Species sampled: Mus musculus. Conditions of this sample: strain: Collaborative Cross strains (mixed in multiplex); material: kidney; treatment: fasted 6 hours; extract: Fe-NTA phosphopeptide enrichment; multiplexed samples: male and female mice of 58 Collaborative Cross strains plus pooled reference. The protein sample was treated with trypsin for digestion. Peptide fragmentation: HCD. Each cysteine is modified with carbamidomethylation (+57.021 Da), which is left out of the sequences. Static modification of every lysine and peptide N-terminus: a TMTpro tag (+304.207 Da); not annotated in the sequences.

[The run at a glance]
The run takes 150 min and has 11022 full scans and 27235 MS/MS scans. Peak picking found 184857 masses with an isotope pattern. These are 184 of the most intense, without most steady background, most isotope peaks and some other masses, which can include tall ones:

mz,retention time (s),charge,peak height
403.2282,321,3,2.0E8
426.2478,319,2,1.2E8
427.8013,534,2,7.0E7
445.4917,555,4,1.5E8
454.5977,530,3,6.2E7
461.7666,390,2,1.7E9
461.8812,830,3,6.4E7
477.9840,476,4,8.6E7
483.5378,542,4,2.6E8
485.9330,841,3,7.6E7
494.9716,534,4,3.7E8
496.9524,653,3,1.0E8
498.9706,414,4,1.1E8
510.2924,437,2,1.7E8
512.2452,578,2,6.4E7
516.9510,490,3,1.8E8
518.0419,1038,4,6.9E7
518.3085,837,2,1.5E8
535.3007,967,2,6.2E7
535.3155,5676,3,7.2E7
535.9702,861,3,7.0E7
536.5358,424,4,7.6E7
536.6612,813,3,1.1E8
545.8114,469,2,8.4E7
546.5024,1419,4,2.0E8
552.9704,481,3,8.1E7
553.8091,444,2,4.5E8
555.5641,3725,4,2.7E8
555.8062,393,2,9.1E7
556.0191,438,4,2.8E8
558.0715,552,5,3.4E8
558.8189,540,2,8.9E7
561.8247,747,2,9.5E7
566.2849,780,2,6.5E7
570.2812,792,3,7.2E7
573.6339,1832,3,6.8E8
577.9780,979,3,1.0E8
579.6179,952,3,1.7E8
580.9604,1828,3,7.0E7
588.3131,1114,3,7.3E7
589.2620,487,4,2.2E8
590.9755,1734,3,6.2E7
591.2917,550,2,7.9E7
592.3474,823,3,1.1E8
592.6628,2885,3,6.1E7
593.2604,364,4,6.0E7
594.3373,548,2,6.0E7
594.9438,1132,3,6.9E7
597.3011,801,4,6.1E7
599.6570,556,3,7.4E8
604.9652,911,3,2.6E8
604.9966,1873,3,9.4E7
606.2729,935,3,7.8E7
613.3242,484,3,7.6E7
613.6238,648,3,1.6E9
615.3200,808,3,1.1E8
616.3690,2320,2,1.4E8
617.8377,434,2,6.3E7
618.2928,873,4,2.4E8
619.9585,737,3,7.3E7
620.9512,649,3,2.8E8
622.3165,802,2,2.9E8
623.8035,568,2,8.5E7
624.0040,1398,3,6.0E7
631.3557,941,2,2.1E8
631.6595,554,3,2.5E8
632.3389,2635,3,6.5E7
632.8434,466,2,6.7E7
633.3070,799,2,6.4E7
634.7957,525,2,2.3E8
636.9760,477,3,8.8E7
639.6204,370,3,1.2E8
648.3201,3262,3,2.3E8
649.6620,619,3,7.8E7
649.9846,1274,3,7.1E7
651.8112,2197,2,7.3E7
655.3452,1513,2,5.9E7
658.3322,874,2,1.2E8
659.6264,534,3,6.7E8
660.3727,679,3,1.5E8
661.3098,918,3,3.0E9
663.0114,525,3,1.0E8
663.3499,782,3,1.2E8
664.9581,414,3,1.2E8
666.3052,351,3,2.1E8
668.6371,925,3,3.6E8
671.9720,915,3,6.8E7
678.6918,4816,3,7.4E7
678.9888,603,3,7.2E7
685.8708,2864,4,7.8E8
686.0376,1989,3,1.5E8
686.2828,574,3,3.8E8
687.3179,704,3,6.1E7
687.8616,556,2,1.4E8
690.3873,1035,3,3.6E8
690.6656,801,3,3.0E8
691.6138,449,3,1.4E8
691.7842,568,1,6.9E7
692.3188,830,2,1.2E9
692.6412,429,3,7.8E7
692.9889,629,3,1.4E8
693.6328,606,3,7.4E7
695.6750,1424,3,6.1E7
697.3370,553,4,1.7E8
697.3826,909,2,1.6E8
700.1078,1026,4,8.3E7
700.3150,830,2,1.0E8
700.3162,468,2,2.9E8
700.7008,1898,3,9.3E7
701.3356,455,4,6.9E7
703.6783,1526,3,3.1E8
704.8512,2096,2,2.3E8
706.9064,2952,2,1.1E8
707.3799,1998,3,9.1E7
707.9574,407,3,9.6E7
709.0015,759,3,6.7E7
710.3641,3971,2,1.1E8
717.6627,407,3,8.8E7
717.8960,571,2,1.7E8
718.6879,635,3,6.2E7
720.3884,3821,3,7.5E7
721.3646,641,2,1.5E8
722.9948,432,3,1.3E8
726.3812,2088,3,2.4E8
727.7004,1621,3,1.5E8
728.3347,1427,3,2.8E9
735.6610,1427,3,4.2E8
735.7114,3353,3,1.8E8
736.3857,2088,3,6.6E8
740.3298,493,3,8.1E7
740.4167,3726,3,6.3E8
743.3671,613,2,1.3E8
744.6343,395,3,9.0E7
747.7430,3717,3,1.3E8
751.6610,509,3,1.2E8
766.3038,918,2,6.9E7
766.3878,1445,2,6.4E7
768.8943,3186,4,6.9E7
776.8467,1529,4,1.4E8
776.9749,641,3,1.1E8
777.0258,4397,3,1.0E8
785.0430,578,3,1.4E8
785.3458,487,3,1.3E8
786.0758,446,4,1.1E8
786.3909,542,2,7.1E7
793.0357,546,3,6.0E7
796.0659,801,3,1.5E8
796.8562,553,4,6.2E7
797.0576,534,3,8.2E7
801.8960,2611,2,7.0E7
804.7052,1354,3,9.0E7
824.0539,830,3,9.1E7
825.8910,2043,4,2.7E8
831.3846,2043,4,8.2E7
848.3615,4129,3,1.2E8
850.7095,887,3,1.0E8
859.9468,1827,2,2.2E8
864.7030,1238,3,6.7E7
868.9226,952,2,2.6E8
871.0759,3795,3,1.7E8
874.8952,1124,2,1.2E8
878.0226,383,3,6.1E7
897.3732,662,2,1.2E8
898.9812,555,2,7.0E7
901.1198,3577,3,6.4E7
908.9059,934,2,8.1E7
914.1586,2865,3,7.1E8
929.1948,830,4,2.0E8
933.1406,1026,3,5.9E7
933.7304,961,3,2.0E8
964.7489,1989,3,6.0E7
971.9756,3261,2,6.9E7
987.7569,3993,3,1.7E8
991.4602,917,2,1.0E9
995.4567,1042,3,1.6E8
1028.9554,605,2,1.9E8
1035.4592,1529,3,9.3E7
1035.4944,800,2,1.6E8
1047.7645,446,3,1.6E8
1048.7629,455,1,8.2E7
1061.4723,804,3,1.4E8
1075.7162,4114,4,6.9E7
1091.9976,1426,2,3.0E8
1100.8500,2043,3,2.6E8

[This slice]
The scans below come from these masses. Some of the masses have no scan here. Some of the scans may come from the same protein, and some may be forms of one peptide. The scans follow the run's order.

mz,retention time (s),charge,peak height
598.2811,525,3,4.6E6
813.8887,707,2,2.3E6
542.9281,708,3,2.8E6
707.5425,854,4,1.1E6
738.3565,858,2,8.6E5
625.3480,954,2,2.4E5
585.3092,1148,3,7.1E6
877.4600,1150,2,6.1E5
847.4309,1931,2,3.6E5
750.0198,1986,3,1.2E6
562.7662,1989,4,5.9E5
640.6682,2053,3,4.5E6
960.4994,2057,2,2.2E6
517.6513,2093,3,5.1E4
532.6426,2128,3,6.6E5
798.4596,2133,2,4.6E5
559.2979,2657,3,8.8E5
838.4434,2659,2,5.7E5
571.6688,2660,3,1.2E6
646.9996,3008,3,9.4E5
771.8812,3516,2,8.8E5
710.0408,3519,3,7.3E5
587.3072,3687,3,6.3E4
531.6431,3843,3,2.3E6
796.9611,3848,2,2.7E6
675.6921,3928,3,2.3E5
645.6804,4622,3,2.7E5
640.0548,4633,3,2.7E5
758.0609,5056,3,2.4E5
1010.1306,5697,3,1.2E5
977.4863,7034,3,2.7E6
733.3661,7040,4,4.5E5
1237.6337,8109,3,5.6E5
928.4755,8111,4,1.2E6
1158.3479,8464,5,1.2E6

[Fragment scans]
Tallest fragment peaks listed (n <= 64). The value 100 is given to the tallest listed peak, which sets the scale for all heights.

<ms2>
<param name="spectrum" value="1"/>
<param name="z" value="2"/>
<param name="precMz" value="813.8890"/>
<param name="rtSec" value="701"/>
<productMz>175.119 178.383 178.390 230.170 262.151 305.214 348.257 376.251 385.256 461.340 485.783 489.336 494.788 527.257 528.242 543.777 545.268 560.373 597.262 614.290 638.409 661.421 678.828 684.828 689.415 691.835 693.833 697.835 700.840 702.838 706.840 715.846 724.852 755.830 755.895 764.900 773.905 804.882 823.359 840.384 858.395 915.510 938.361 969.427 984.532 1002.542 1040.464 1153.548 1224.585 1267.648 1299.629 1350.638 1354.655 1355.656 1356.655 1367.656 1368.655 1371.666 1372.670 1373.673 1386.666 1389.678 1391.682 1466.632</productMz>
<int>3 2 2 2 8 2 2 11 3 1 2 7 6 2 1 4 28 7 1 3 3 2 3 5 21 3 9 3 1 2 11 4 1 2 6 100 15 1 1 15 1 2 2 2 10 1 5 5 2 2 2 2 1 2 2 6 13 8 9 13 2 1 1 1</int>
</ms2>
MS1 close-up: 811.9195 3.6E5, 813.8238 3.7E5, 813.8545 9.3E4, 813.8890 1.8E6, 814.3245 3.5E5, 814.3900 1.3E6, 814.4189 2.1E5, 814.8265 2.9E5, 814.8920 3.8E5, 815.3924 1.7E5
Peak identities: 175.119 = y1, 262.151 = y2, 305.214 = whole tag, 348.257 = a1, 376.251 = b1, 461.340 = a2, 489.336 = b2, 527.257 = y5-H2O, 528.242 = y5-NH3, 545.268 = y5, 560.373 = b3, 614.290 = y6-H3PO4, 661.421 = a4, 689.415 = b4, 764.900 = p-H3PO4(2+), 804.882 = p-H2O(2+), 840.384 = y8-H3PO4, 915.510 = b6, 938.361 = y8, 969.427 = y9-H3PO4, 984.532 = b7-H3PO4, 1040.464 = y10-H3PO4, 1153.548 = y11-H3PO4, 1267.648 = b10-H3PO4
Potential peptides:
1. AIAEPES(+79.97)PGESR, probability 99%
Source protein: Tight junction protein ZO-3 (Tjp3, Q9QXY1)

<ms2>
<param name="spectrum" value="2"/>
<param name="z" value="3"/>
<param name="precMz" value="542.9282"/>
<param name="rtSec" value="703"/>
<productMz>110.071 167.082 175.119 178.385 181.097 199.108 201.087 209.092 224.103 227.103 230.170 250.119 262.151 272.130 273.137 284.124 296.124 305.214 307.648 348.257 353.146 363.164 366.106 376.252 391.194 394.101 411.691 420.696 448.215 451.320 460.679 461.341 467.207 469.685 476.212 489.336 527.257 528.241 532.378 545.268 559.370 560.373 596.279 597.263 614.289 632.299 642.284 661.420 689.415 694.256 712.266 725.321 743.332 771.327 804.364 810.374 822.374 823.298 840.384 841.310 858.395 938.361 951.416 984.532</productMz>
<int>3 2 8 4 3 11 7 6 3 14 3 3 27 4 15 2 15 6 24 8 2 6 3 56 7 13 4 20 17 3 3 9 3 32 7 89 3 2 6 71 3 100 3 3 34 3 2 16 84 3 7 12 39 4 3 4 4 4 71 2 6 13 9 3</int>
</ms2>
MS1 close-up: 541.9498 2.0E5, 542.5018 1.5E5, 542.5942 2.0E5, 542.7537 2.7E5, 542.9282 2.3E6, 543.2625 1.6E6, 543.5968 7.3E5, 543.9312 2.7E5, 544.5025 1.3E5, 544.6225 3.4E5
The same neutral mass as scan 1, at another charge and at about the same time. Shared peaks include that scan's b1, b2, b3, b4, y1, y2, y5 and y8.
Peak identities: 175.119 = y1, 199.108 = EP-CO internal, 201.087 = AE internal, 209.092 = EP-H2O internal, 227.103 = EP internal, 262.151 = y2, 273.137 = y5(2+), 284.124 = PGE internal, 305.214 = whole tag, 307.648 = y6-H3PO4(2+), 348.257 = a1, 376.252 = b1, 391.194 = y3, 394.101 = PES(+79.97) internal, 420.696 = y8-H3PO4(2+), 448.215 = y4, 460.679 = y8-H2O(2+), 461.341 = a2, 469.685 = y8(2+), 489.336 = b2, 527.257 = y5-H2O, 528.241 = y5-NH3, 532.378 = a3, 545.268 = y5, 560.373 = b3, 614.289 = y6-H3PO4, 661.420 = a4, 689.415 = b4, 694.256 = y6-H2O, 712.266 = y6, 743.332 = y7-H3PO4, 823.298 = y7-H2O, 840.384 = y8-H3PO4, 841.310 = y7, 938.361 = y8, 984.532 = b7-H3PO4
Potential peptides:
1. AIAEPES(+79.97)PGESR, probability 99%
Source protein: Tight junction protein ZO-3 (Tjp3, Q9QXY1)

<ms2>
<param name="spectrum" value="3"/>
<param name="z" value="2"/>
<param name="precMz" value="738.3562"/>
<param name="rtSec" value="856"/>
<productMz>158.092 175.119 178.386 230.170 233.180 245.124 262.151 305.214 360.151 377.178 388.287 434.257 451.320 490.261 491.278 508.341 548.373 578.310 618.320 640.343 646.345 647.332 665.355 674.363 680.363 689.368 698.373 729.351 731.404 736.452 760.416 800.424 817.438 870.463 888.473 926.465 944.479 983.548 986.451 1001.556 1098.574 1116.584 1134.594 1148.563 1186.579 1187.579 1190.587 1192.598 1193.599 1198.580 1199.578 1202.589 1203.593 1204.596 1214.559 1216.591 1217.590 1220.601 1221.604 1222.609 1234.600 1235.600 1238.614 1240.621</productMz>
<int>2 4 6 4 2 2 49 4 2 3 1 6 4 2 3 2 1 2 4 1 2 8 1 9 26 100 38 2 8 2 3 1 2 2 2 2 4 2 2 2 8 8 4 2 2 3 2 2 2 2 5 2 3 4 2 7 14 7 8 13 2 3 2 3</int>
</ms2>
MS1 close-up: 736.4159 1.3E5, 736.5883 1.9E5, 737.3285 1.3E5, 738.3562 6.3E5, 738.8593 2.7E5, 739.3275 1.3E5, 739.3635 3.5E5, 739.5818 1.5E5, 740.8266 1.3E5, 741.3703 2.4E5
Peak identities: 158.092 = y1-NH3, 175.119 = y1, 245.124 = y2-NH3, 262.151 = y2, 305.214 = whole tag, 360.151 = y3-NH3, 377.178 = y3, 434.257 = b1, 490.261 = y4, 491.278 = b2, 578.310 = b3, 618.320 = y6, 647.332 = b4-H3PO4, 689.368 = p-H3PO4(2+), 729.351 = p-H2O(2+), 731.404 = y7, 760.416 = b5-H3PO4, 800.424 = y8-H3PO4, 817.438 = b6-H3PO4, 888.473 = b7-H3PO4, 944.479 = y10-H3PO4, 986.451 = b7, 1001.556 = b8-H3PO4, 1116.584 = b9-H3PO4, 1186.579 = a9, 1214.559 = b9
Potential peptides:
1. EGSS(+79.97)IGAIDSR, probability 95%
Source protein: Citrate synthase, mitochondrial (Cs, Q9CZU6)

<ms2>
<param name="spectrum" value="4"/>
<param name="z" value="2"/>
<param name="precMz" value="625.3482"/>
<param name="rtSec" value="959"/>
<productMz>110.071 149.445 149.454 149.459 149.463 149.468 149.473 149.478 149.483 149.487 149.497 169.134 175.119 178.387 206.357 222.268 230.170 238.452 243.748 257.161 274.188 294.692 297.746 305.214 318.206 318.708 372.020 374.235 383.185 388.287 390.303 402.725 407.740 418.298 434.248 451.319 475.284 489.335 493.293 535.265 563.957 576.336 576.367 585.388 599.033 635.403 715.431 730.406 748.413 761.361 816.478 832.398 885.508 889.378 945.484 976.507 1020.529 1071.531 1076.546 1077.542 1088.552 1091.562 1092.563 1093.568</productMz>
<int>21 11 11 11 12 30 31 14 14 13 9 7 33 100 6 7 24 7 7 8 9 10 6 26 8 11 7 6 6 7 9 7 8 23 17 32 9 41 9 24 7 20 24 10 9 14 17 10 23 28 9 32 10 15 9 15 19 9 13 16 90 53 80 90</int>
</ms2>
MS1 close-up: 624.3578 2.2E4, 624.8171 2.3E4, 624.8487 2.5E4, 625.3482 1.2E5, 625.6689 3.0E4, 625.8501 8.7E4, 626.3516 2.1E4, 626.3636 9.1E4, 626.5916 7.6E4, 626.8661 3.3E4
Peak identities: 175.119 = y1, 257.161 = y2-NH3, 274.188 = y2, 305.214 = whole tag, 390.303 = a1, 418.298 = b1, 489.335 = b2, 535.265 = y4, 715.431 = b4, 761.361 = y6, 816.478 = b5, 832.398 = y7, 976.507 = b6
Potential peptides:
1. LAPETCVR, probability 99%
Source protein: Peroxisomal bifunctional enzyme (Ehhadh, Q9DBM2)

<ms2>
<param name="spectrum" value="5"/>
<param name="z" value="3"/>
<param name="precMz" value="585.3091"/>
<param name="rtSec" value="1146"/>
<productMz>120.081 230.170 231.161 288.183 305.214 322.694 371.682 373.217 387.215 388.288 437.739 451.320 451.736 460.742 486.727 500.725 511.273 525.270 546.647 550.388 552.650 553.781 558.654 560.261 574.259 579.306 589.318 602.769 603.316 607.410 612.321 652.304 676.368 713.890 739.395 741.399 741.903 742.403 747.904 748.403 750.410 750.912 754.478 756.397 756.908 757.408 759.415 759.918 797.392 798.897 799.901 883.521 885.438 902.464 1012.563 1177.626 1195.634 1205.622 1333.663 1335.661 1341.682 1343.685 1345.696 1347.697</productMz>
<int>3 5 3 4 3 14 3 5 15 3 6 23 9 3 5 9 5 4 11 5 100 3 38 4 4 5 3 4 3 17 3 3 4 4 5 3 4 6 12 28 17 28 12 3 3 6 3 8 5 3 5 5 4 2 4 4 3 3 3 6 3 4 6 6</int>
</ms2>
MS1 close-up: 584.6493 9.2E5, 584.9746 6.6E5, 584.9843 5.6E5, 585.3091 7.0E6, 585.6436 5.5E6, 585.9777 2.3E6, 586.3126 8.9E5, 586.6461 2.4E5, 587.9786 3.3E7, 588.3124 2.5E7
Peak identities: 120.081 = F immonium, 231.161 = b1(2+), 288.183 = b2(2+), 305.214 = whole tag, 322.694 = b3-H3PO4(2+), 371.682 = b3(2+), 387.215 = b4-H3PO4(2+), 451.320 = y1, 451.736 = b5-H3PO4(2+), 500.725 = b5(2+), 525.270 = b6-H3PO4(2+), 550.388 = y2, 552.650 = p-H3PO4(3+), 553.781 = b7-H3PO4(2+), 574.259 = b6(2+), 579.306 = p-H2O(3+), 602.769 = b7(2+), 603.316 = b8-H3PO4(2+), 607.410 = y3, 652.304 = b8(2+), 754.478 = y4, 883.521 = y5, 902.464 = b5-H3PO4, 1012.563 = y6, 1195.634 = y8-H3PO4, 1205.622 = b8-H3PO4
Potential peptides:
1. RNS(+79.97)EEFGVK, probability 99%
Source protein: Tight junction protein ZO-3 (Tjp3, Q9QXY1)

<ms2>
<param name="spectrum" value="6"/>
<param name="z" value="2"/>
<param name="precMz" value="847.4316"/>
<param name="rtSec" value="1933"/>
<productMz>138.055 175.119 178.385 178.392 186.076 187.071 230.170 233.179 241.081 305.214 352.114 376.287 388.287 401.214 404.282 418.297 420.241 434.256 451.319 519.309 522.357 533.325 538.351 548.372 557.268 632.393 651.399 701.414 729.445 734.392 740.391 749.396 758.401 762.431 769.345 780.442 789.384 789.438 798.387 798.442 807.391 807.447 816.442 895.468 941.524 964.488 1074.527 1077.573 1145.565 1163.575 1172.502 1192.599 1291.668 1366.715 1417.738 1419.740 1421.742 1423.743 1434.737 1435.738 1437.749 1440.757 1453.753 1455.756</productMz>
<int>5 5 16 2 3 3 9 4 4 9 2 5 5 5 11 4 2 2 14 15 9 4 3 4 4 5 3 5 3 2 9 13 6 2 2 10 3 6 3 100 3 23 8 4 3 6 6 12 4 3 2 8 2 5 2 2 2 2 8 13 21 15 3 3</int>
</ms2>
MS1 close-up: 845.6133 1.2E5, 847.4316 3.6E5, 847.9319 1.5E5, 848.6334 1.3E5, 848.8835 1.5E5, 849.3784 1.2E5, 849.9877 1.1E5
Peak identities: 305.214 = whole tag, 376.287 = a1, 404.282 = b1, 451.319 = y1, 519.309 = b2, 522.357 = y2, 632.393 = b3, 651.399 = y3, 701.414 = b4-H3PO4, 762.431 = y4-H2O, 780.442 = y4, 798.442 = p-H3PO4(2+), 816.442 = b5-H3PO4, 895.468 = y5, 964.488 = y6-H3PO4, 1074.527 = b7-H3PO4, 1077.573 = y7-H3PO4, 1145.565 = b8-H3PO4, 1172.502 = b7, 1192.599 = y8-H3PO4
Potential peptides:
1. VDLS(+79.97)DEEAK, probability 99%
Source protein: DNA polymerase delta subunit 3 (Pold3, Q9EQ28)

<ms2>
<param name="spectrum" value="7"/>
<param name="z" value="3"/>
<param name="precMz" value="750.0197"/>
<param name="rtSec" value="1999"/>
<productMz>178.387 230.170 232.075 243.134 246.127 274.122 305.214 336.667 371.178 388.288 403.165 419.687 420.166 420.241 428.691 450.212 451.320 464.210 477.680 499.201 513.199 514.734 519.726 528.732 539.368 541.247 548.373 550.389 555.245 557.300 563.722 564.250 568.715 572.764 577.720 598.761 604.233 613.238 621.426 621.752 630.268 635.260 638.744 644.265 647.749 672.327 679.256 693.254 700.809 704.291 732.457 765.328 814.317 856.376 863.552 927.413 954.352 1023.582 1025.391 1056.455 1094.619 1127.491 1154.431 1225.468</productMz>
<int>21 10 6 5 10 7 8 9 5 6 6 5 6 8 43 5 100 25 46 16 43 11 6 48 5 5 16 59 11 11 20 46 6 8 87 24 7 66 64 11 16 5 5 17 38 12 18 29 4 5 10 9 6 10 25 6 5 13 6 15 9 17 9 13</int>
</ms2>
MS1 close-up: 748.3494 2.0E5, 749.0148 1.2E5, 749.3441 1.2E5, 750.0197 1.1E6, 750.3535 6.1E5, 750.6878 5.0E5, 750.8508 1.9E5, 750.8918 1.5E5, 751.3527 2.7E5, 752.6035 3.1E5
Peak identities: 232.075 = AC internal, 243.134 = LE internal, 246.127 = CL-CO internal, 274.122 = CL internal, 305.214 = whole tag, 336.667 = b3(2+), 371.178 = b4-H3PO4(2+), 403.165 = CLE internal, 420.166 = b4(2+), 420.241 = b1, 428.691 = b5-H3PO4(2+), 451.320 = y1, 464.210 = b6-H3PO4(2+), 477.680 = b5(2+), 513.199 = b6(2+), 528.732 = b7-H3PO4(2+), 550.389 = y2, 557.300 = b2, 564.250 = b8-H3PO4(2+), 568.715 = b7-H2O(2+), 577.720 = b7(2+), 604.233 = b8-H2O(2+), 613.238 = b8(2+), 621.426 = y3, 644.265 = b9-H3PO4(2+), 672.327 = b3, 693.254 = b9(2+), 700.809 = b10-H3PO4(2+), 732.457 = y4-H2O, 765.328 = b11-H3PO4(2+), 814.317 = b11(2+), 856.376 = b5-H3PO4, 863.552 = y5, 927.413 = b6-H3PO4, 954.352 = b5, 1023.582 = y6, 1025.391 = b6, 1056.455 = b7-H3PO4, 1094.619 = y7, 1127.491 = b8-H3PO4, 1154.431 = b7, 1225.468 = b8
Potential peptides:
1. DHDS(+79.97)DAEACLEAVK, probability 99%
Source protein: FERRY endosomal RAB5 effector complex subunit 3 (Ferry3, Q91YN0)

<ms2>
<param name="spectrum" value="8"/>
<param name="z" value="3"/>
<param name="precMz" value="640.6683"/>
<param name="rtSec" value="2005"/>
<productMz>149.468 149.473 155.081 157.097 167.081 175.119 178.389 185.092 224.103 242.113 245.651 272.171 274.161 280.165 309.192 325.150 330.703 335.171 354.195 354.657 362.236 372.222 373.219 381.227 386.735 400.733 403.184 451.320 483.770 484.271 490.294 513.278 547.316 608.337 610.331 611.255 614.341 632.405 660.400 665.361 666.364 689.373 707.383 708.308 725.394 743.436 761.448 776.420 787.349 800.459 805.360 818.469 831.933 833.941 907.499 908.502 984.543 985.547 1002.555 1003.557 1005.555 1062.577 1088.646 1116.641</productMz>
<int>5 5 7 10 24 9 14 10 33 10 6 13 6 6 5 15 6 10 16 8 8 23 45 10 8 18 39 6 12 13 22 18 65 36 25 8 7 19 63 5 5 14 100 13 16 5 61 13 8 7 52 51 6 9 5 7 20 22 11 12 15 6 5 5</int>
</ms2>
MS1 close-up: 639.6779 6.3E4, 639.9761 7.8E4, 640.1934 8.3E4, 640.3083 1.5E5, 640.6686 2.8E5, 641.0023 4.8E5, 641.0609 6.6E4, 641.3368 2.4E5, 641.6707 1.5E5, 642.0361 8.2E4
Peak identities: 155.081 = GP internal, 157.097 = PS-CO internal, 167.081 = PS-H2O internal, 175.119 = y1, 185.092 = PS internal, 224.103 = GPS-H2O internal, 242.113 = GPS internal, 354.195 = y7-H3PO4(2+), 354.657 = y6(2+), 362.236 = b1, 373.219 = y3, 403.184 = y7(2+), 490.294 = b2, 513.278 = y5-H3PO4, 547.316 = b3, 610.331 = y6-H3PO4, 611.255 = y5, 632.405 = a4, 660.400 = b4, 707.383 = y7-H3PO4, 708.308 = y6, 743.436 = b5-H2O, 761.448 = b5, 787.349 = y7-H2O, 800.459 = b6-H2O, 805.360 = y7, 818.469 = b6, 907.499 = y9-H3PO4, 984.543 = b8-H2O, 985.547 = b8-H2O 13C, 1002.555 = b8, 1003.557 = b8 13C
Potential peptides:
1. GQGLTGPSLPPGT(+79.97)PTR, probability 98%
Source protein: Peroxisomal bifunctional enzyme (Ehhadh, Q9DBM2)

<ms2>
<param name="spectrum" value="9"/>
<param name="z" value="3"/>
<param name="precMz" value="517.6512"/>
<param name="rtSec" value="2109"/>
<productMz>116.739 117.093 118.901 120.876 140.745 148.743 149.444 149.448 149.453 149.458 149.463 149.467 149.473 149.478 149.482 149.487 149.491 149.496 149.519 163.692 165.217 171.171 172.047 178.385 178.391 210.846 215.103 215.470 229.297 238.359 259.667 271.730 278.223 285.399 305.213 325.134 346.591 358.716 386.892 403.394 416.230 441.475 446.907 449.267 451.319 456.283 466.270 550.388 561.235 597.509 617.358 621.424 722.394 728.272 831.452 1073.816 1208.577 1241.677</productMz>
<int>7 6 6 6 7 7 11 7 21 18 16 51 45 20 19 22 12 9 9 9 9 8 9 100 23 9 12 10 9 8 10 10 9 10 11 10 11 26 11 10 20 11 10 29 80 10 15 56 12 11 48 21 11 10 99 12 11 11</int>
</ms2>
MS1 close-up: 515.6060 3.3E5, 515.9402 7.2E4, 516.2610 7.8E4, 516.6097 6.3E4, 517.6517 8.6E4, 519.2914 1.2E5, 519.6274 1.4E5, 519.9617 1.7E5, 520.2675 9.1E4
Peak identities: 305.213 = whole tag, 449.267 = b2, 451.319 = y1, 550.388 = y2, 617.358 = b4, 621.424 = y3, 831.452 = b6
Potential peptides:
1. GSPAVDVAVK, probability 95%
Source protein: Transthyretin (Ttr, P07309)

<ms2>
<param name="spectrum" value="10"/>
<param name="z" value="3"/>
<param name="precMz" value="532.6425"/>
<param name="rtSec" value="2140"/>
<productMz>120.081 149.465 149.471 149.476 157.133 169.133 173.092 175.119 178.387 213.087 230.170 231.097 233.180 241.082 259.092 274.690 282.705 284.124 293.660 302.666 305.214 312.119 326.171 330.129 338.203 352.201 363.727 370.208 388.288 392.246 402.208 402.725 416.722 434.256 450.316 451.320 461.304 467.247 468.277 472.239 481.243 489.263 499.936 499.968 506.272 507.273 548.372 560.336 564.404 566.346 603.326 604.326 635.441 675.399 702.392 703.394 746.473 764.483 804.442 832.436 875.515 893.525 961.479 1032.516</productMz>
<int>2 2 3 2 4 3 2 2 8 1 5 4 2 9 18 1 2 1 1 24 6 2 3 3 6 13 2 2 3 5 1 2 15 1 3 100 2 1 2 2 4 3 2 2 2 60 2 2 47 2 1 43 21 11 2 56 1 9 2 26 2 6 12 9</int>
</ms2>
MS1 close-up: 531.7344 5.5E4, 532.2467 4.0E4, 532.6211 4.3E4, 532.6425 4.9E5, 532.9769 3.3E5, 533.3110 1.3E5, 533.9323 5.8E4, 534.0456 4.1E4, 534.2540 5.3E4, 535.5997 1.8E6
Peak identities: 213.087 = DP internal, 231.097 = EE-CO internal, 241.082 = EE-H2O internal, 259.092 = EE internal, 282.705 = y2(2+), 305.214 = whole tag, 312.119 = EEA-H2O internal, 326.171 = PVE internal, 330.129 = EEA internal, 392.246 = b1, 451.320 = y1, 489.263 = b2-H2O, 507.273 = b2, 564.404 = y2, 604.326 = b3, 635.441 = y3, 675.399 = a4, 703.394 = b4, 746.473 = y4-H2O, 764.483 = y4, 804.442 = a5, 832.436 = b5, 875.515 = y5-H2O, 893.525 = y5, 961.479 = b6, 1032.516 = b7
Potential peptides:
1. SDPVEEAIK, probability 99%
Source protein: Peroxisomal bifunctional enzyme (Ehhadh, Q9DBM2)

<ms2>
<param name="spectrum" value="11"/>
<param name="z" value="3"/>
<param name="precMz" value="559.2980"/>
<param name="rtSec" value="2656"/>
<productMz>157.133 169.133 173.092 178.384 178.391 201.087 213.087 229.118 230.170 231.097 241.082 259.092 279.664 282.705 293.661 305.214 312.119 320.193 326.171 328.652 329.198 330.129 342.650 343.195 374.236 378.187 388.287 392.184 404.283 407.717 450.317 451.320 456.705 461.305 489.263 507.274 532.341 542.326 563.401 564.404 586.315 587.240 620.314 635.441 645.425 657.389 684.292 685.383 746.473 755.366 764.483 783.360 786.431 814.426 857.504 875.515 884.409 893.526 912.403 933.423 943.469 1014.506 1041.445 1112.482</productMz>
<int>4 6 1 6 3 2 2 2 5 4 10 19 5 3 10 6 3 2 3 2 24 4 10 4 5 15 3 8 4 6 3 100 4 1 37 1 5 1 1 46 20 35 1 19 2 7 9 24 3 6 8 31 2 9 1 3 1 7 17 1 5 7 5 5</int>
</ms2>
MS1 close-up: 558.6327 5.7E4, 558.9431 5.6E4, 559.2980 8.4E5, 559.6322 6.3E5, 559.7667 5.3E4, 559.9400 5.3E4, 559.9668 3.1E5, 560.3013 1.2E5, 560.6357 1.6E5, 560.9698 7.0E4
Compared with scan 10, the neutral mass is about 79.97 Da heavier. Recurring here: scan 10's y1, y2, y2(2+), y3, y4 and y5. Shifted by that mass: scan 10's b2 to 587.240, b3 to 684.292, b4 to 783.360, b5 to 912.403, b6 to 1041.445.
Peak identities: 173.092 = EA-CO internal, 201.087 = EA internal, 213.087 = DP internal, 229.118 = VE internal, 231.097 = EE-CO internal, 241.082 = EE-H2O internal, 259.092 = EE internal, 282.705 = y2(2+), 305.214 = whole tag, 312.119 = EEA-H2O internal, 326.171 = PVE internal, 330.129 = EEA internal, 374.236 = y4-NH3(2+), 451.320 = y1, 489.263 = b2-H3PO4, 564.404 = y2, 586.315 = b3-H3PO4, 587.240 = b2, 635.441 = y3, 684.292 = b3, 685.383 = b4-H3PO4, 746.473 = y4-H2O, 755.366 = a4, 764.483 = y4, 783.360 = b4, 814.426 = b5-H3PO4, 875.515 = y5-H2O, 884.409 = a5, 893.526 = y5, 912.403 = b5, 943.469 = b6-H3PO4, 1014.506 = b7-H3PO4, 1041.445 = b6, 1112.482 = b7
Potential peptides:
1. S(+79.97)DPVEEAIK, probability 99%
Source protein: Peroxisomal bifunctional enzyme (Ehhadh, Q9DBM2)

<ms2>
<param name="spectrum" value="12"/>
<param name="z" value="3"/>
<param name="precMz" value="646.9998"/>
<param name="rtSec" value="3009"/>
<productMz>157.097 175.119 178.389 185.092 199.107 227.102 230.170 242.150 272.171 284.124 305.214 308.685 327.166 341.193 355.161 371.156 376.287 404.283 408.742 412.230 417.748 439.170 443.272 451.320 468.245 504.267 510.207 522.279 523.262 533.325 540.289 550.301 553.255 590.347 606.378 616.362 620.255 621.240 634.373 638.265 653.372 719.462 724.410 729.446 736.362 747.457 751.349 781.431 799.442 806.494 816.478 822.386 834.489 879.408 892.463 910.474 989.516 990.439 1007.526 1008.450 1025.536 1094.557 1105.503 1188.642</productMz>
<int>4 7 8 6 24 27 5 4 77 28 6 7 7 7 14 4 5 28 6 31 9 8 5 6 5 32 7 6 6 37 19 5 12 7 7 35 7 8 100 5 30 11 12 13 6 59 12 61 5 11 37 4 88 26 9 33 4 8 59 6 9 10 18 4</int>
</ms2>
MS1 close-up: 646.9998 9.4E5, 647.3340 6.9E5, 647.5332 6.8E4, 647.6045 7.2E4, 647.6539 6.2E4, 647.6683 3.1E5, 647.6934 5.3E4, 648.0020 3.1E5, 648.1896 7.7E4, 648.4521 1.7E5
Peak identities: 157.097 = SP-CO internal, 175.119 = y1, 185.092 = SP internal, 199.107 = PE-CO internal, 227.102 = PE internal, 242.150 = LQ internal, 272.171 = y2, 284.124 = PEG internal, 305.214 = whole tag, 341.193 = y3-H3PO4, 355.161 = PEGA internal, 371.156 = SPEG internal, 376.287 = a1, 404.283 = b1, 412.230 = y4-H3PO4, 439.170 = y3, 468.245 = PEGAL internal, 504.267 = y10-H3PO4(2+), 510.207 = y4, 533.325 = b2, 540.289 = y5-H3PO4, 553.255 = y10(2+), 606.378 = a3, 616.362 = b3-H2O, 620.255 = y5-H2O, 621.240 = y5-NH3, 634.373 = b3, 638.265 = y5, 653.372 = y6-H3PO4, 719.462 = a4, 724.410 = y7-H3PO4, 729.446 = b4-H2O, 747.457 = b4, 751.349 = y6, 781.431 = y8-H3PO4, 806.494 = a5, 816.478 = b5-H2O, 822.386 = y7, 834.489 = b5, 879.408 = y8, 910.474 = y9-H3PO4, 990.439 = y9-H2O, 1007.526 = y10-H3PO4, 1008.450 = y9, 1094.557 = y11-H3PO4, 1105.503 = y10, 1188.642 = b9
Potential peptides:
1. VETLSPEGALQAS(+79.97)PR, probability 99%
Source protein: Forkhead box protein C2 (Foxc2, Q61850)

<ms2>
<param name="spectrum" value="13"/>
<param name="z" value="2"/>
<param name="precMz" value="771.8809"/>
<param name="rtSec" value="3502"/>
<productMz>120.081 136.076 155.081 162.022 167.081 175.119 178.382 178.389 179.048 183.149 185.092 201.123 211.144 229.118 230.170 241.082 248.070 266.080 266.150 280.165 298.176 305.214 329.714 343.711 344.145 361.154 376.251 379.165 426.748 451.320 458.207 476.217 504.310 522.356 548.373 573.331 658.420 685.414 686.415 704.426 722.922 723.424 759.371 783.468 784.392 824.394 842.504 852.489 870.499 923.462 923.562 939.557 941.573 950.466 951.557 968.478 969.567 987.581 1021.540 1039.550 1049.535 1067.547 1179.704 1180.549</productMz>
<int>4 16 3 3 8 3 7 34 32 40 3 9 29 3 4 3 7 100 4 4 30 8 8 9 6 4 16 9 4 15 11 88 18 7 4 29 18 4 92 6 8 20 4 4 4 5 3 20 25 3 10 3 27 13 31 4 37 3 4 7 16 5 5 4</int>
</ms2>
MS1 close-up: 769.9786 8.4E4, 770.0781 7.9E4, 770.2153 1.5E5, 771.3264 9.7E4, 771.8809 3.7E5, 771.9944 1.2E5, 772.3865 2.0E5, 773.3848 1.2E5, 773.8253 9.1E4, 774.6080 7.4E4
Peak identities: 167.081 = PS-H2O internal, 179.048 = y1, 183.149 = LP-CO internal, 185.092 = PS internal, 201.123 = LS internal, 211.144 = LP internal, 248.070 = y2-H2O, 266.080 = y2, 280.165 = LPS-H2O internal, 298.176 = LPS internal, 305.214 = whole tag, 361.154 = y3-H2O, 376.251 = b1, 379.165 = y3, 458.207 = y4-H2O, 476.217 = y4, 504.310 = b2, 573.331 = b3-H3PO4, 686.415 = b4-H3PO4, 759.371 = y7, 783.468 = b5-H3PO4, 784.392 = b4, 870.499 = b6-H3PO4, 950.466 = b6-H2O, 968.478 = b6, 969.567 = b7-H3PO4, 1039.550 = a7, 1049.535 = b7-H2O, 1067.547 = b7, 1179.704 = b9-H3PO4
Potential peptides:
1. AQS(+79.97)LPSVPLSC, probability 99%
Source protein: Patatin-like phospholipase domain-containing protein 2 (Pnpla2, Q8BJ56)

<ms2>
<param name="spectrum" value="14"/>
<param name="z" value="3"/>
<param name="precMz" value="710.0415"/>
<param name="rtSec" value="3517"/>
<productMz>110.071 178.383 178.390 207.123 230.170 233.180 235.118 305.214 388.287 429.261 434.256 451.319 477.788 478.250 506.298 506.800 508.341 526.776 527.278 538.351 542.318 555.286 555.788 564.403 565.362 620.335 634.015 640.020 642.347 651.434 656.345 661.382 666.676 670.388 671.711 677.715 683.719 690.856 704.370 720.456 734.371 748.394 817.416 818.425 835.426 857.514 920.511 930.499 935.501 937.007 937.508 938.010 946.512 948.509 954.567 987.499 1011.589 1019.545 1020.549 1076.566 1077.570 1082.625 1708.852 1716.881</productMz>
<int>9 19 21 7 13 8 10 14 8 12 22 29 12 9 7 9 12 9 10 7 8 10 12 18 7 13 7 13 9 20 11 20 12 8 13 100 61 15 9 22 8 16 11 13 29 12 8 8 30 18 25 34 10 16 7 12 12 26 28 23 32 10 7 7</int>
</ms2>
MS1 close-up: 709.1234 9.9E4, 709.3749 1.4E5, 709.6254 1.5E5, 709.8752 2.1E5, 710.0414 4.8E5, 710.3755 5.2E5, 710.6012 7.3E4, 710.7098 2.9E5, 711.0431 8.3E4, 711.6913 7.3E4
Peak identities: 110.071 = H immonium, 305.214 = whole tag, 429.261 = y5-H3PO4(2+), 434.256 = b1, 477.788 = y6-H3PO4(2+), 478.250 = y5(2+), 506.298 = y7-H3PO4(2+), 506.800 = y7-H3PO4(2+) 13C, 526.776 = y6(2+), 527.278 = y6(2+) 13C, 555.286 = y7(2+), 555.788 = y7(2+) 13C, 564.403 = y2, 620.335 = b2, 651.434 = y3, 690.856 = y10(2+), 704.370 = p-NH3(3+), 720.456 = y4-H3PO4, 748.394 = b3, 817.416 = b4-H2O, 818.425 = y4, 835.426 = b4, 857.514 = y5-H3PO4, 920.511 = a5, 930.499 = b5-H2O, 948.509 = b5, 954.567 = y6-H3PO4, 1011.589 = y7-H3PO4, 1019.545 = b6, 1020.549 = b6 13C, 1076.566 = b7, 1082.625 = y8-H3PO4
Potential peptides:
1. EWQSLAGPHS(+79.97)SKL, probability 85%
2. EWQSLAGPHSS(+79.97)KL, probability 10%
Source protein: Peroxisomal bifunctional enzyme (Ehhadh, Q9DBM2)

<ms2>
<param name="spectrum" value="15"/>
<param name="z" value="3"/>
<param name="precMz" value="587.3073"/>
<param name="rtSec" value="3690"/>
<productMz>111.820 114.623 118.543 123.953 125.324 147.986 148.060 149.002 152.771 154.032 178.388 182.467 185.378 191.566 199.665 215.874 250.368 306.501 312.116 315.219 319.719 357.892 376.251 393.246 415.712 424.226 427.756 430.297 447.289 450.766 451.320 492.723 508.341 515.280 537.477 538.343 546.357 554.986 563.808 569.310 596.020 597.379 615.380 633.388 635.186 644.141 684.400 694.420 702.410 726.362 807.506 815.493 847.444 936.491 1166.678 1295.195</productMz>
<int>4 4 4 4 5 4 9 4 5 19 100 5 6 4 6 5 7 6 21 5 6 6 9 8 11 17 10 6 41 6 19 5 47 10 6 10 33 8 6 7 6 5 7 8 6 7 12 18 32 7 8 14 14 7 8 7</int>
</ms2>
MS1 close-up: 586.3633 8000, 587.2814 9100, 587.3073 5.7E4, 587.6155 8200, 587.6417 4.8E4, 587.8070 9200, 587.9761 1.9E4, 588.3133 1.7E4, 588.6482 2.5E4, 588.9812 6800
Peak identities: none made
Potential peptides: none found

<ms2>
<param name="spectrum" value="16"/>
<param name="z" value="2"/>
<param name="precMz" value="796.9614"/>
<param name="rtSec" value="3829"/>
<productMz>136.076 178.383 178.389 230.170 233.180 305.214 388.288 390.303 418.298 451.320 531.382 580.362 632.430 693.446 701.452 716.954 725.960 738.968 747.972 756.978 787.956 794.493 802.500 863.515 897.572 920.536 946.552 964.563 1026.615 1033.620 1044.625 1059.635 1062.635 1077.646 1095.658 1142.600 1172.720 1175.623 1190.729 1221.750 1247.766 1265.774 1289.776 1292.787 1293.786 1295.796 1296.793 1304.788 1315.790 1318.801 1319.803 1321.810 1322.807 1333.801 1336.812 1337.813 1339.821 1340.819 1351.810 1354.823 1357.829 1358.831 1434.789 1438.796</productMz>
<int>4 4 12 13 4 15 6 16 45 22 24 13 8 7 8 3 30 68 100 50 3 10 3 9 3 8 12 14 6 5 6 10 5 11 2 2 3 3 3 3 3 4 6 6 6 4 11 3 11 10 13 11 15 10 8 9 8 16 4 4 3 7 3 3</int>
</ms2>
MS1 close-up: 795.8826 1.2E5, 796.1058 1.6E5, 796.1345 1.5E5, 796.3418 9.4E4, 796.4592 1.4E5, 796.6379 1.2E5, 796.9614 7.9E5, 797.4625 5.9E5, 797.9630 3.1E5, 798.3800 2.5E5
Peak identities: 305.214 = whole tag, 390.303 = a1, 418.298 = b1, 451.320 = y1, 531.382 = b2, 580.362 = y2, 632.430 = b3, 693.446 = y3, 701.452 = b4-H3PO4, 747.972 = p-H3PO4(2+), 787.956 = p-H2O(2+), 794.493 = y4, 802.500 = b5-H3PO4, 863.515 = y5-H3PO4, 964.563 = y6-H3PO4, 1044.625 = b7-H3PO4, 1077.646 = y7-H3PO4, 1142.600 = b7, 1175.623 = y7
Potential peptides:
1. IITS(+79.97)TLEK, probability 98%
Source protein: Peroxisomal bifunctional enzyme (Ehhadh, Q9DBM2)

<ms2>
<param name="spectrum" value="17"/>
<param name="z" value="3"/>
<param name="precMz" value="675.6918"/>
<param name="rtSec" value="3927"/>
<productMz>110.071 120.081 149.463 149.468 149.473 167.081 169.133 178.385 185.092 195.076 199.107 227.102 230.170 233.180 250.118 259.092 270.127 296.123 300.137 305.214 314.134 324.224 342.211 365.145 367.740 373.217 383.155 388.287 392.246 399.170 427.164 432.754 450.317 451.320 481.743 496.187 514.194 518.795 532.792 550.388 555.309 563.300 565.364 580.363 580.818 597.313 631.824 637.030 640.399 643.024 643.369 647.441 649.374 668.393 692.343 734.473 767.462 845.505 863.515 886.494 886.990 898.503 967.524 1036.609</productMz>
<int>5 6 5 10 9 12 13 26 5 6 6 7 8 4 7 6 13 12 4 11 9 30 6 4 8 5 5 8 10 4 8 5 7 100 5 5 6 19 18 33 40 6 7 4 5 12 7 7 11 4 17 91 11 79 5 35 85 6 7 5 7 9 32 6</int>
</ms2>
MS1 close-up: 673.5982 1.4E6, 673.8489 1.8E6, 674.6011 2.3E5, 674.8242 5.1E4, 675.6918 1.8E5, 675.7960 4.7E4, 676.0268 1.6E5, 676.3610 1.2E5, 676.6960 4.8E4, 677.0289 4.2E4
Peak identities: 167.081 = SP-H2O internal, 185.092 = SP internal, 199.107 = PE-CO internal, 227.102 = PE internal, 296.123 = PES-H2O internal, 305.214 = whole tag, 314.134 = PES internal, 324.224 = y3(2+), 367.740 = y4(2+), 392.246 = b1, 451.320 = y1, 550.388 = y2, 555.309 = b2, 580.818 = y8-H3PO4(2+), 640.399 = a3, 647.441 = y3, 668.393 = b3, 734.473 = y4, 767.462 = b4, 845.505 = y5-H2O, 863.515 = y5, 898.503 = b5, 967.524 = b6-H3PO4
Potential peptides:
1. SYIVMS(+79.97)PESPVK, probability 99%
Source protein: Zinc finger and BTB domain-containing protein 44 (Zbtb44, Q8R0A2)

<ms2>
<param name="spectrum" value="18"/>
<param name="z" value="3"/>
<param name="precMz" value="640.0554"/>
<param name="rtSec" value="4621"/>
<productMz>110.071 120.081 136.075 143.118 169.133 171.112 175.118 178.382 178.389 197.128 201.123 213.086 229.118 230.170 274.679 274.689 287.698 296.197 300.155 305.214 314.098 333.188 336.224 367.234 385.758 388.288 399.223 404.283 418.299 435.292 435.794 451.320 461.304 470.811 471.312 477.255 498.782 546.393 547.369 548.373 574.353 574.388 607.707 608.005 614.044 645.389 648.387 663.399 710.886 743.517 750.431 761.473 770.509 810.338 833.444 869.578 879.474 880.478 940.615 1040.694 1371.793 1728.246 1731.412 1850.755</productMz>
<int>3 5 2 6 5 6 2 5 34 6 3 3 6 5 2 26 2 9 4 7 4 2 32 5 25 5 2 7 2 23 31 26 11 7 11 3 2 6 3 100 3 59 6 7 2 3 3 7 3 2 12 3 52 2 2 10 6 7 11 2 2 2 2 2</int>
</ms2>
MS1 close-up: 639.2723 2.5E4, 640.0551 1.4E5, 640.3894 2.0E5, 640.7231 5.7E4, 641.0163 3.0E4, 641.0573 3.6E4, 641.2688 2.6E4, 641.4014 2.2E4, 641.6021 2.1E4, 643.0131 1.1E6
Peak identities: 143.118 = GI-CO internal, 169.133 = PV-CO internal, 171.112 = GI internal, 197.128 = PV internal, 201.123 = VE-CO internal, 213.086 = DP internal, 229.118 = VE internal, 274.689 = y2(2+), 296.197 = PVV internal, 300.155 = AVE internal, 305.214 = whole tag, 367.234 = GIPV internal, 399.223 = VAVE internal, 404.283 = b1, 451.320 = y1, 461.304 = b2, 546.393 = a3, 548.373 = y2, 574.388 = b3, 645.389 = y3-H2O, 663.399 = y3, 750.431 = y4, 770.509 = b5, 869.578 = b6, 879.474 = y5, 880.478 = y5 13C, 940.615 = b7
Potential peptides:
1. VGIPVVAVESDPK, probability 99%
Source protein: Peroxisomal bifunctional enzyme (Ehhadh, Q9DBM2)

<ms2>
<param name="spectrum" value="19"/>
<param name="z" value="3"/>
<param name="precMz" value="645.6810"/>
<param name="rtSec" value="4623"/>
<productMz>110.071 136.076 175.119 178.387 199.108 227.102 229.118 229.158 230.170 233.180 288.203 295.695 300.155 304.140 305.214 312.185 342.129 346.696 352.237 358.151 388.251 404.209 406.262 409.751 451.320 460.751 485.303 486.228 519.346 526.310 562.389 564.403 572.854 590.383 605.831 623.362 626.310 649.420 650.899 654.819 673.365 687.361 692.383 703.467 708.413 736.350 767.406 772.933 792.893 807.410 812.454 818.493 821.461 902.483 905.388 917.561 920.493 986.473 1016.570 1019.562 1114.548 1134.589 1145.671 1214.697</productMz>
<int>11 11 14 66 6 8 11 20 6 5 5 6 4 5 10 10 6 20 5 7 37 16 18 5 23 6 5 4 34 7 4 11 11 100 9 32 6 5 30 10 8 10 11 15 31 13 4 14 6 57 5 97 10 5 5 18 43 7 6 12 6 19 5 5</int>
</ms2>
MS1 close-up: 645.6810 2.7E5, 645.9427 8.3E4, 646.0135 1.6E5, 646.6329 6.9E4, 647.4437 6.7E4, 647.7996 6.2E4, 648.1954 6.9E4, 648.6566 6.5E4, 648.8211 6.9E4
Peak identities: 110.071 = H immonium, 175.119 = y1, 229.118 = ID internal, 288.203 = y2, 300.155 = AID internal, 305.214 = whole tag, 312.185 = y5(2+), 346.696 = y6-H3PO4(2+), 404.209 = y7-H3PO4(2+), 406.262 = b1, 460.751 = y8-H3PO4(2+), 519.346 = b2, 526.310 = y4, 562.389 = a3, 590.383 = b3, 623.362 = y5, 692.383 = y6-H3PO4, 703.467 = b4, 807.410 = y7-H3PO4, 818.493 = b5, 905.388 = y7, 917.561 = b6, 920.493 = y8-H3PO4, 1019.562 = y9-H3PO4, 1134.589 = y10-H3PO4, 1145.671 = b8, 1214.697 = b9-H3PO4
Potential peptides:
1. TLAIDVLDS(+79.97)PHTIR, probability 99%
Source protein: Tyrosine 3-monooxygenase (Th, P24529)

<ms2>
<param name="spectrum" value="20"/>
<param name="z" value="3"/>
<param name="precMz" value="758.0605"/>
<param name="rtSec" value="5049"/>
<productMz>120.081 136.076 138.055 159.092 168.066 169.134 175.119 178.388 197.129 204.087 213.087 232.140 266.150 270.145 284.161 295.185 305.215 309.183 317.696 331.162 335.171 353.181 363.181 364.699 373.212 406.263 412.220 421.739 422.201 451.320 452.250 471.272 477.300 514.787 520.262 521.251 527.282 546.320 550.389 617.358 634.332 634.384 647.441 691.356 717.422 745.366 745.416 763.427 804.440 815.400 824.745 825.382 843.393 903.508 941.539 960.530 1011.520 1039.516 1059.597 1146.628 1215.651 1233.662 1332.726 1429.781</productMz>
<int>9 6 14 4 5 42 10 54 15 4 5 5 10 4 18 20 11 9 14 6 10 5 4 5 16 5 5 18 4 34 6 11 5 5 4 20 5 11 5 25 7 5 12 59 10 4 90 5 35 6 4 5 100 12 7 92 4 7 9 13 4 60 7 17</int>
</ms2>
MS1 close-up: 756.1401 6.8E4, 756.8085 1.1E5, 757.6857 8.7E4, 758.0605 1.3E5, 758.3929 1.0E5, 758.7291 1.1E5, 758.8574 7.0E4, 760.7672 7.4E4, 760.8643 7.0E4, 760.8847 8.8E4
Peak identities: 169.134 = PV-CO internal, 175.119 = y1, 197.129 = PV internal, 232.140 = y2, 266.150 = PVS-H2O internal, 284.161 = PVS internal, 305.215 = whole tag, 331.162 = SSVG internal, 363.181 = y3, 373.212 = VSSV internal, 406.263 = b1, 412.220 = QPVS internal, 477.300 = b2, 521.251 = y5, 527.282 = PVSSVG internal, 546.320 = b3-H3PO4, 634.332 = y6, 691.356 = y7, 745.416 = b5-H3PO4, 804.440 = y8, 815.400 = a5, 825.382 = b5-H2O, 843.393 = b5, 903.508 = y9, 941.539 = b7-H3PO4, 960.530 = y10, 1011.520 = a7, 1039.516 = b7, 1059.597 = y11, 1146.628 = y12, 1215.651 = y13-H2O, 1233.662 = y13, 1332.726 = y14, 1429.781 = y15
Potential peptides:
1. TAS(+79.97)AQPVSSVGVLGLGTMGR, probability 99%
Source protein: Peroxisomal bifunctional enzyme (Ehhadh, Q9DBM2)

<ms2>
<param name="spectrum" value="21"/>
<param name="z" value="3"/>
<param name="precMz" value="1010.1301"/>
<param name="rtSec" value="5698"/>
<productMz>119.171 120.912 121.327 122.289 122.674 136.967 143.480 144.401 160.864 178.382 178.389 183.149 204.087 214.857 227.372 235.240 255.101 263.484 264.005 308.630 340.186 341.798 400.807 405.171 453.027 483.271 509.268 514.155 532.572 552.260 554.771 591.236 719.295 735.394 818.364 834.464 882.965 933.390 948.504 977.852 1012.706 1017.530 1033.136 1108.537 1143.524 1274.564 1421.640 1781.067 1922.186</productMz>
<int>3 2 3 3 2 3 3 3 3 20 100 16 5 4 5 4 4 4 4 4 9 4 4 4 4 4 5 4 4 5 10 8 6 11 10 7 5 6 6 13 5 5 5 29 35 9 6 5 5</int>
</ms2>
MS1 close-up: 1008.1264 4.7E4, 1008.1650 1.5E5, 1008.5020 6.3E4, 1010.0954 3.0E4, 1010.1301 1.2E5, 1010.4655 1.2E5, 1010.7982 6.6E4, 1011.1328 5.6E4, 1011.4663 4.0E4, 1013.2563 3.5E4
Peak identities: 340.186 = PIE internal, 405.171 = y3, 591.236 = y5, 719.295 = y6, 735.394 = b4, 818.364 = y7, 834.464 = b5, 933.390 = y8, 948.504 = b6, 1108.537 = b7, 1143.524 = y10, 1274.564 = y11, 1421.640 = y12
Potential peptides:
1. TNTNVNCPIECFMPLDVQADRDD, probability 99%
Source protein: Fibronectin (Fn1, P11276)

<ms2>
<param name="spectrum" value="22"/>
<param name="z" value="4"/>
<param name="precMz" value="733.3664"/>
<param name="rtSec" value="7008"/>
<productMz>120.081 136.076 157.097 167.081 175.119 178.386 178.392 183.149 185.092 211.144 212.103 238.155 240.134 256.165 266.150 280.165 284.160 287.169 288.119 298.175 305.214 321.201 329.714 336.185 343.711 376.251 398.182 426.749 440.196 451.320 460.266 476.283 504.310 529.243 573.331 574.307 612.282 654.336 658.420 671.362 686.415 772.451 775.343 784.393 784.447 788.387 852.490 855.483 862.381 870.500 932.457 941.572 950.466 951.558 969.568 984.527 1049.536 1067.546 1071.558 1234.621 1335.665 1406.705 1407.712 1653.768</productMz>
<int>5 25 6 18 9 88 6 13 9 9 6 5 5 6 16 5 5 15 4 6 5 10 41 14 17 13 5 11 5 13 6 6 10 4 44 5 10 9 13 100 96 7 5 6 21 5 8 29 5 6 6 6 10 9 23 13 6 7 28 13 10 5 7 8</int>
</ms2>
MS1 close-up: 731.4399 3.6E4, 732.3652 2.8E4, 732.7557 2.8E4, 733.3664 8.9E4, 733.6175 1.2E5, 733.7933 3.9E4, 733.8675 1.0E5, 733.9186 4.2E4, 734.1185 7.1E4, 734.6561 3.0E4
Compared with scan 13, this peptide measures about 1387.69 Da heavier. The peaks in common include scan 13's b1, b2, b4 and b7. Shifted by that mass: scan 13's y2 to 1653.768 (y14 here).
Peak identities: 136.076 = Y immonium, 157.097 = PS-CO internal, 167.081 = PS-H2O internal, 175.119 = y1, 183.149 = LP-CO internal, 185.092 = PS internal, 211.144 = LP internal, 212.103 = PN internal, 266.150 = PSV-H2O internal, 280.165 = LPS-H2O internal, 284.160 = PSV internal, 288.119 = SEA internal, 298.175 = LPS internal, 305.214 = whole tag, 336.185 = y5(2+), 376.251 = b1, 398.182 = PNW internal, 460.266 = y3, 504.310 = b2, 529.243 = PLSCA internal, 573.331 = b3-H3PO4, 574.307 = y4, 654.336 = y5-NH3, 671.362 = y5, 686.415 = b4-H3PO4, 784.393 = b4, 784.447 = y6, 855.483 = y7, 870.500 = b6-H3PO4, 932.457 = y16(2+), 950.466 = b6-H2O, 969.568 = b7-H3PO4, 984.527 = y8, 1049.536 = b7-H2O, 1067.546 = b7, 1071.558 = y9, 1234.621 = y10, 1335.665 = y11, 1406.705 = y12, 1407.712 = y12 13C, 1653.768 = y14
Potential peptides:
1. AQS(+79.97)LPSVPLSCATYSEALPNWVR, probability 99%
Source protein: Patatin-like phospholipase domain-containing protein 2 (Pnpla2, Q8BJ56)

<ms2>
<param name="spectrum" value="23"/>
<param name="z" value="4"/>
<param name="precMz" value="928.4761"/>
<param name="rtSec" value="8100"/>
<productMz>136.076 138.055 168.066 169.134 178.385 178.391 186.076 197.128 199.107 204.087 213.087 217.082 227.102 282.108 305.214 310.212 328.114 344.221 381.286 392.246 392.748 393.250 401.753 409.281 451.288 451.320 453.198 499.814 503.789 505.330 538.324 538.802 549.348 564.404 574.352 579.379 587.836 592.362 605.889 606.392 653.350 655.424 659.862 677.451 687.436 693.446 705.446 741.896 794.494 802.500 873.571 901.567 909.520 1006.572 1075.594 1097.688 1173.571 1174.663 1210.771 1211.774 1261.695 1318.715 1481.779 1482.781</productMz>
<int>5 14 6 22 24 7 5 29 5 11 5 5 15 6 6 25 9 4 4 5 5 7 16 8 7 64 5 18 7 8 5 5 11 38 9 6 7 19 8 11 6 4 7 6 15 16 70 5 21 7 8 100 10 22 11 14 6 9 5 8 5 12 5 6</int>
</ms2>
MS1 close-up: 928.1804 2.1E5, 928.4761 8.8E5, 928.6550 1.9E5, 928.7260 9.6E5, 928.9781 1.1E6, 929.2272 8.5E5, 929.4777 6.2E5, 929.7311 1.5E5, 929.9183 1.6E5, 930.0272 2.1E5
Peak identities: 136.076 = Y immonium, 169.134 = PV-CO internal, 197.128 = PV internal, 213.087 = PD internal, 217.082 = DT internal, 305.214 = whole tag, 310.212 = LPV internal, 392.246 = b1, 393.250 = PVPV internal, 409.281 = VPVL internal, 451.320 = y1, 503.789 = y6(2+), 505.330 = b2, 538.324 = PVLVE internal, 564.404 = y2, 574.352 = b3-H2O, 587.836 = y8-H3PO4(2+), 592.362 = b3, 653.350 = PVLVED internal, 659.862 = y10-H3PO4(2+), 677.451 = a4, 687.436 = b4-H2O, 693.446 = y3, 705.446 = b4, 794.494 = y4, 802.500 = b5, 873.571 = a6, 901.567 = b6, 909.520 = y5, 1006.572 = y6, 1075.594 = y7-H3PO4, 1097.688 = b8, 1173.571 = y7, 1174.663 = y8-H3PO4, 1210.771 = b9, 1211.774 = b9 13C, 1261.695 = y9-H3PO4, 1318.715 = y10-H3PO4, 1481.779 = y11-H3PO4, 1482.781 = y11-H3PO4 13C
Potential peptides:
1. SISLPVPVLVEDTSSSSEYGSVS(+79.97)PDTELK, probability 99%
Source protein: Mitogen-activated protein kinase kinase kinase 5 (Map3k5, O35099)

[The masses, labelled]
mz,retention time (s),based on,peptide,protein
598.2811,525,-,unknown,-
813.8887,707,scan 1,AIAEPES(+79.97)PGESR,Tjp3
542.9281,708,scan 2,AIAEPES(+79.97)PGESR,Tjp3
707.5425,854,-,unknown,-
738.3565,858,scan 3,EGSS(+79.97)IGAIDSR,Cs
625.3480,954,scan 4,LAPETCVR,Ehhadh
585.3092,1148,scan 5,RNS(+79.97)EEFGVK,Tjp3
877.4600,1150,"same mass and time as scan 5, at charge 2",RNS(+79.97)EEFGVK,Tjp3
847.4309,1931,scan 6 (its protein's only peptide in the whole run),VDLS(+79.97)DEEAK,Pold3 (rests on one peptide)
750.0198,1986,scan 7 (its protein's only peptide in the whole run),DHDS(+79.97)DAEACLEAVK,Ferry3 (rests on one peptide)
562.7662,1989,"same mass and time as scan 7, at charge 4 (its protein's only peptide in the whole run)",DHDS(+79.97)DAEACLEAVK,Ferry3 (rests on one peptide)
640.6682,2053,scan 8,GQGLTGPSLPPGT(+79.97)PTR,Ehhadh
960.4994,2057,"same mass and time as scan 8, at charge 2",GQGLTGPSLPPGT(+79.97)PTR,Ehhadh
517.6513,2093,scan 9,GSPAVDVAVK,Ttr
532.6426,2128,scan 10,SDPVEEAIK,Ehhadh
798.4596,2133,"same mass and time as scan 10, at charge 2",SDPVEEAIK,Ehhadh
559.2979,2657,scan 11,S(+79.97)DPVEEAIK,Ehhadh
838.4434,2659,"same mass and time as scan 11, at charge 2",S(+79.97)DPVEEAIK,Ehhadh
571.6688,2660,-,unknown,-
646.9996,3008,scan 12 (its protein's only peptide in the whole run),VETLSPEGALQAS(+79.97)PR,Foxc2 (rests on one peptide)
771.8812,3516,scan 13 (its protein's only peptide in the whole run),AQS(+79.97)LPSVPLSC,Pnpla2 (rests on one peptide)
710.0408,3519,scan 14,EWQSLAGPHS(+79.97)SKL (site uncertain),Ehhadh
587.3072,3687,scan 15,unknown,-
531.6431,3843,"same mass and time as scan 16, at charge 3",IITS(+79.97)TLEK,Ehhadh
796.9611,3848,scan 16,IITS(+79.97)TLEK,Ehhadh
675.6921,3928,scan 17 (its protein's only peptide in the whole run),SYIVMS(+79.97)PESPVK,Zbtb44 (rests on one peptide)
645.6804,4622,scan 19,TLAIDVLDS(+79.97)PHTIR,Th
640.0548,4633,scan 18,VGIPVVAVESDPK,Ehhadh
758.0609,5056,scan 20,TAS(+79.97)AQPVSSVGVLGLGTMGR,Ehhadh
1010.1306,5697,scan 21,TNTNVNCPIECFMPLDVQADRDD,Fn1
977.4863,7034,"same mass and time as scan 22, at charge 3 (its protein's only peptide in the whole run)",AQS(+79.97)LPSVPLSCATYSEALPNWVR,Pnpla2 (rests on one peptide)
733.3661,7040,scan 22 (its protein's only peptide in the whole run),AQS(+79.97)LPSVPLSCATYSEALPNWVR,Pnpla2 (rests on one peptide)
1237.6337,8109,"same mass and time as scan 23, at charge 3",SISLPVPVLVEDTSSSSEYGSVS(+79.97)PDTELK,Map3k5
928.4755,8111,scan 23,SISLPVPVLVEDTSSSSEYGSVS(+79.97)PDTELK,Map3k5
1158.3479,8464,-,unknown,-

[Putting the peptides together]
- Scans 1, 2 and 5: 2 peptides of Tight junction protein ZO-3 (Tjp3, Q9QXY1). These scans cover residues 193-201 and 337-348 of its 905 residues.
- Scans 4, 8, 10, 11, 14, 16, 18 and 20: 7 peptides of Peroxisomal bifunctional enzyme (Ehhadh, Q9DBM2). These scans cover residues 173-181, 226-233, 289-308, 317-329, 337-344, 531-546 and 706-718 of its 718 residues.
- Scans 13 and 22: 2 peptides of Patatin-like phospholipase domain-containing protein 2 (Pnpla2, Q8BJ56). These scans cover residues 404-426 of its 486 residues.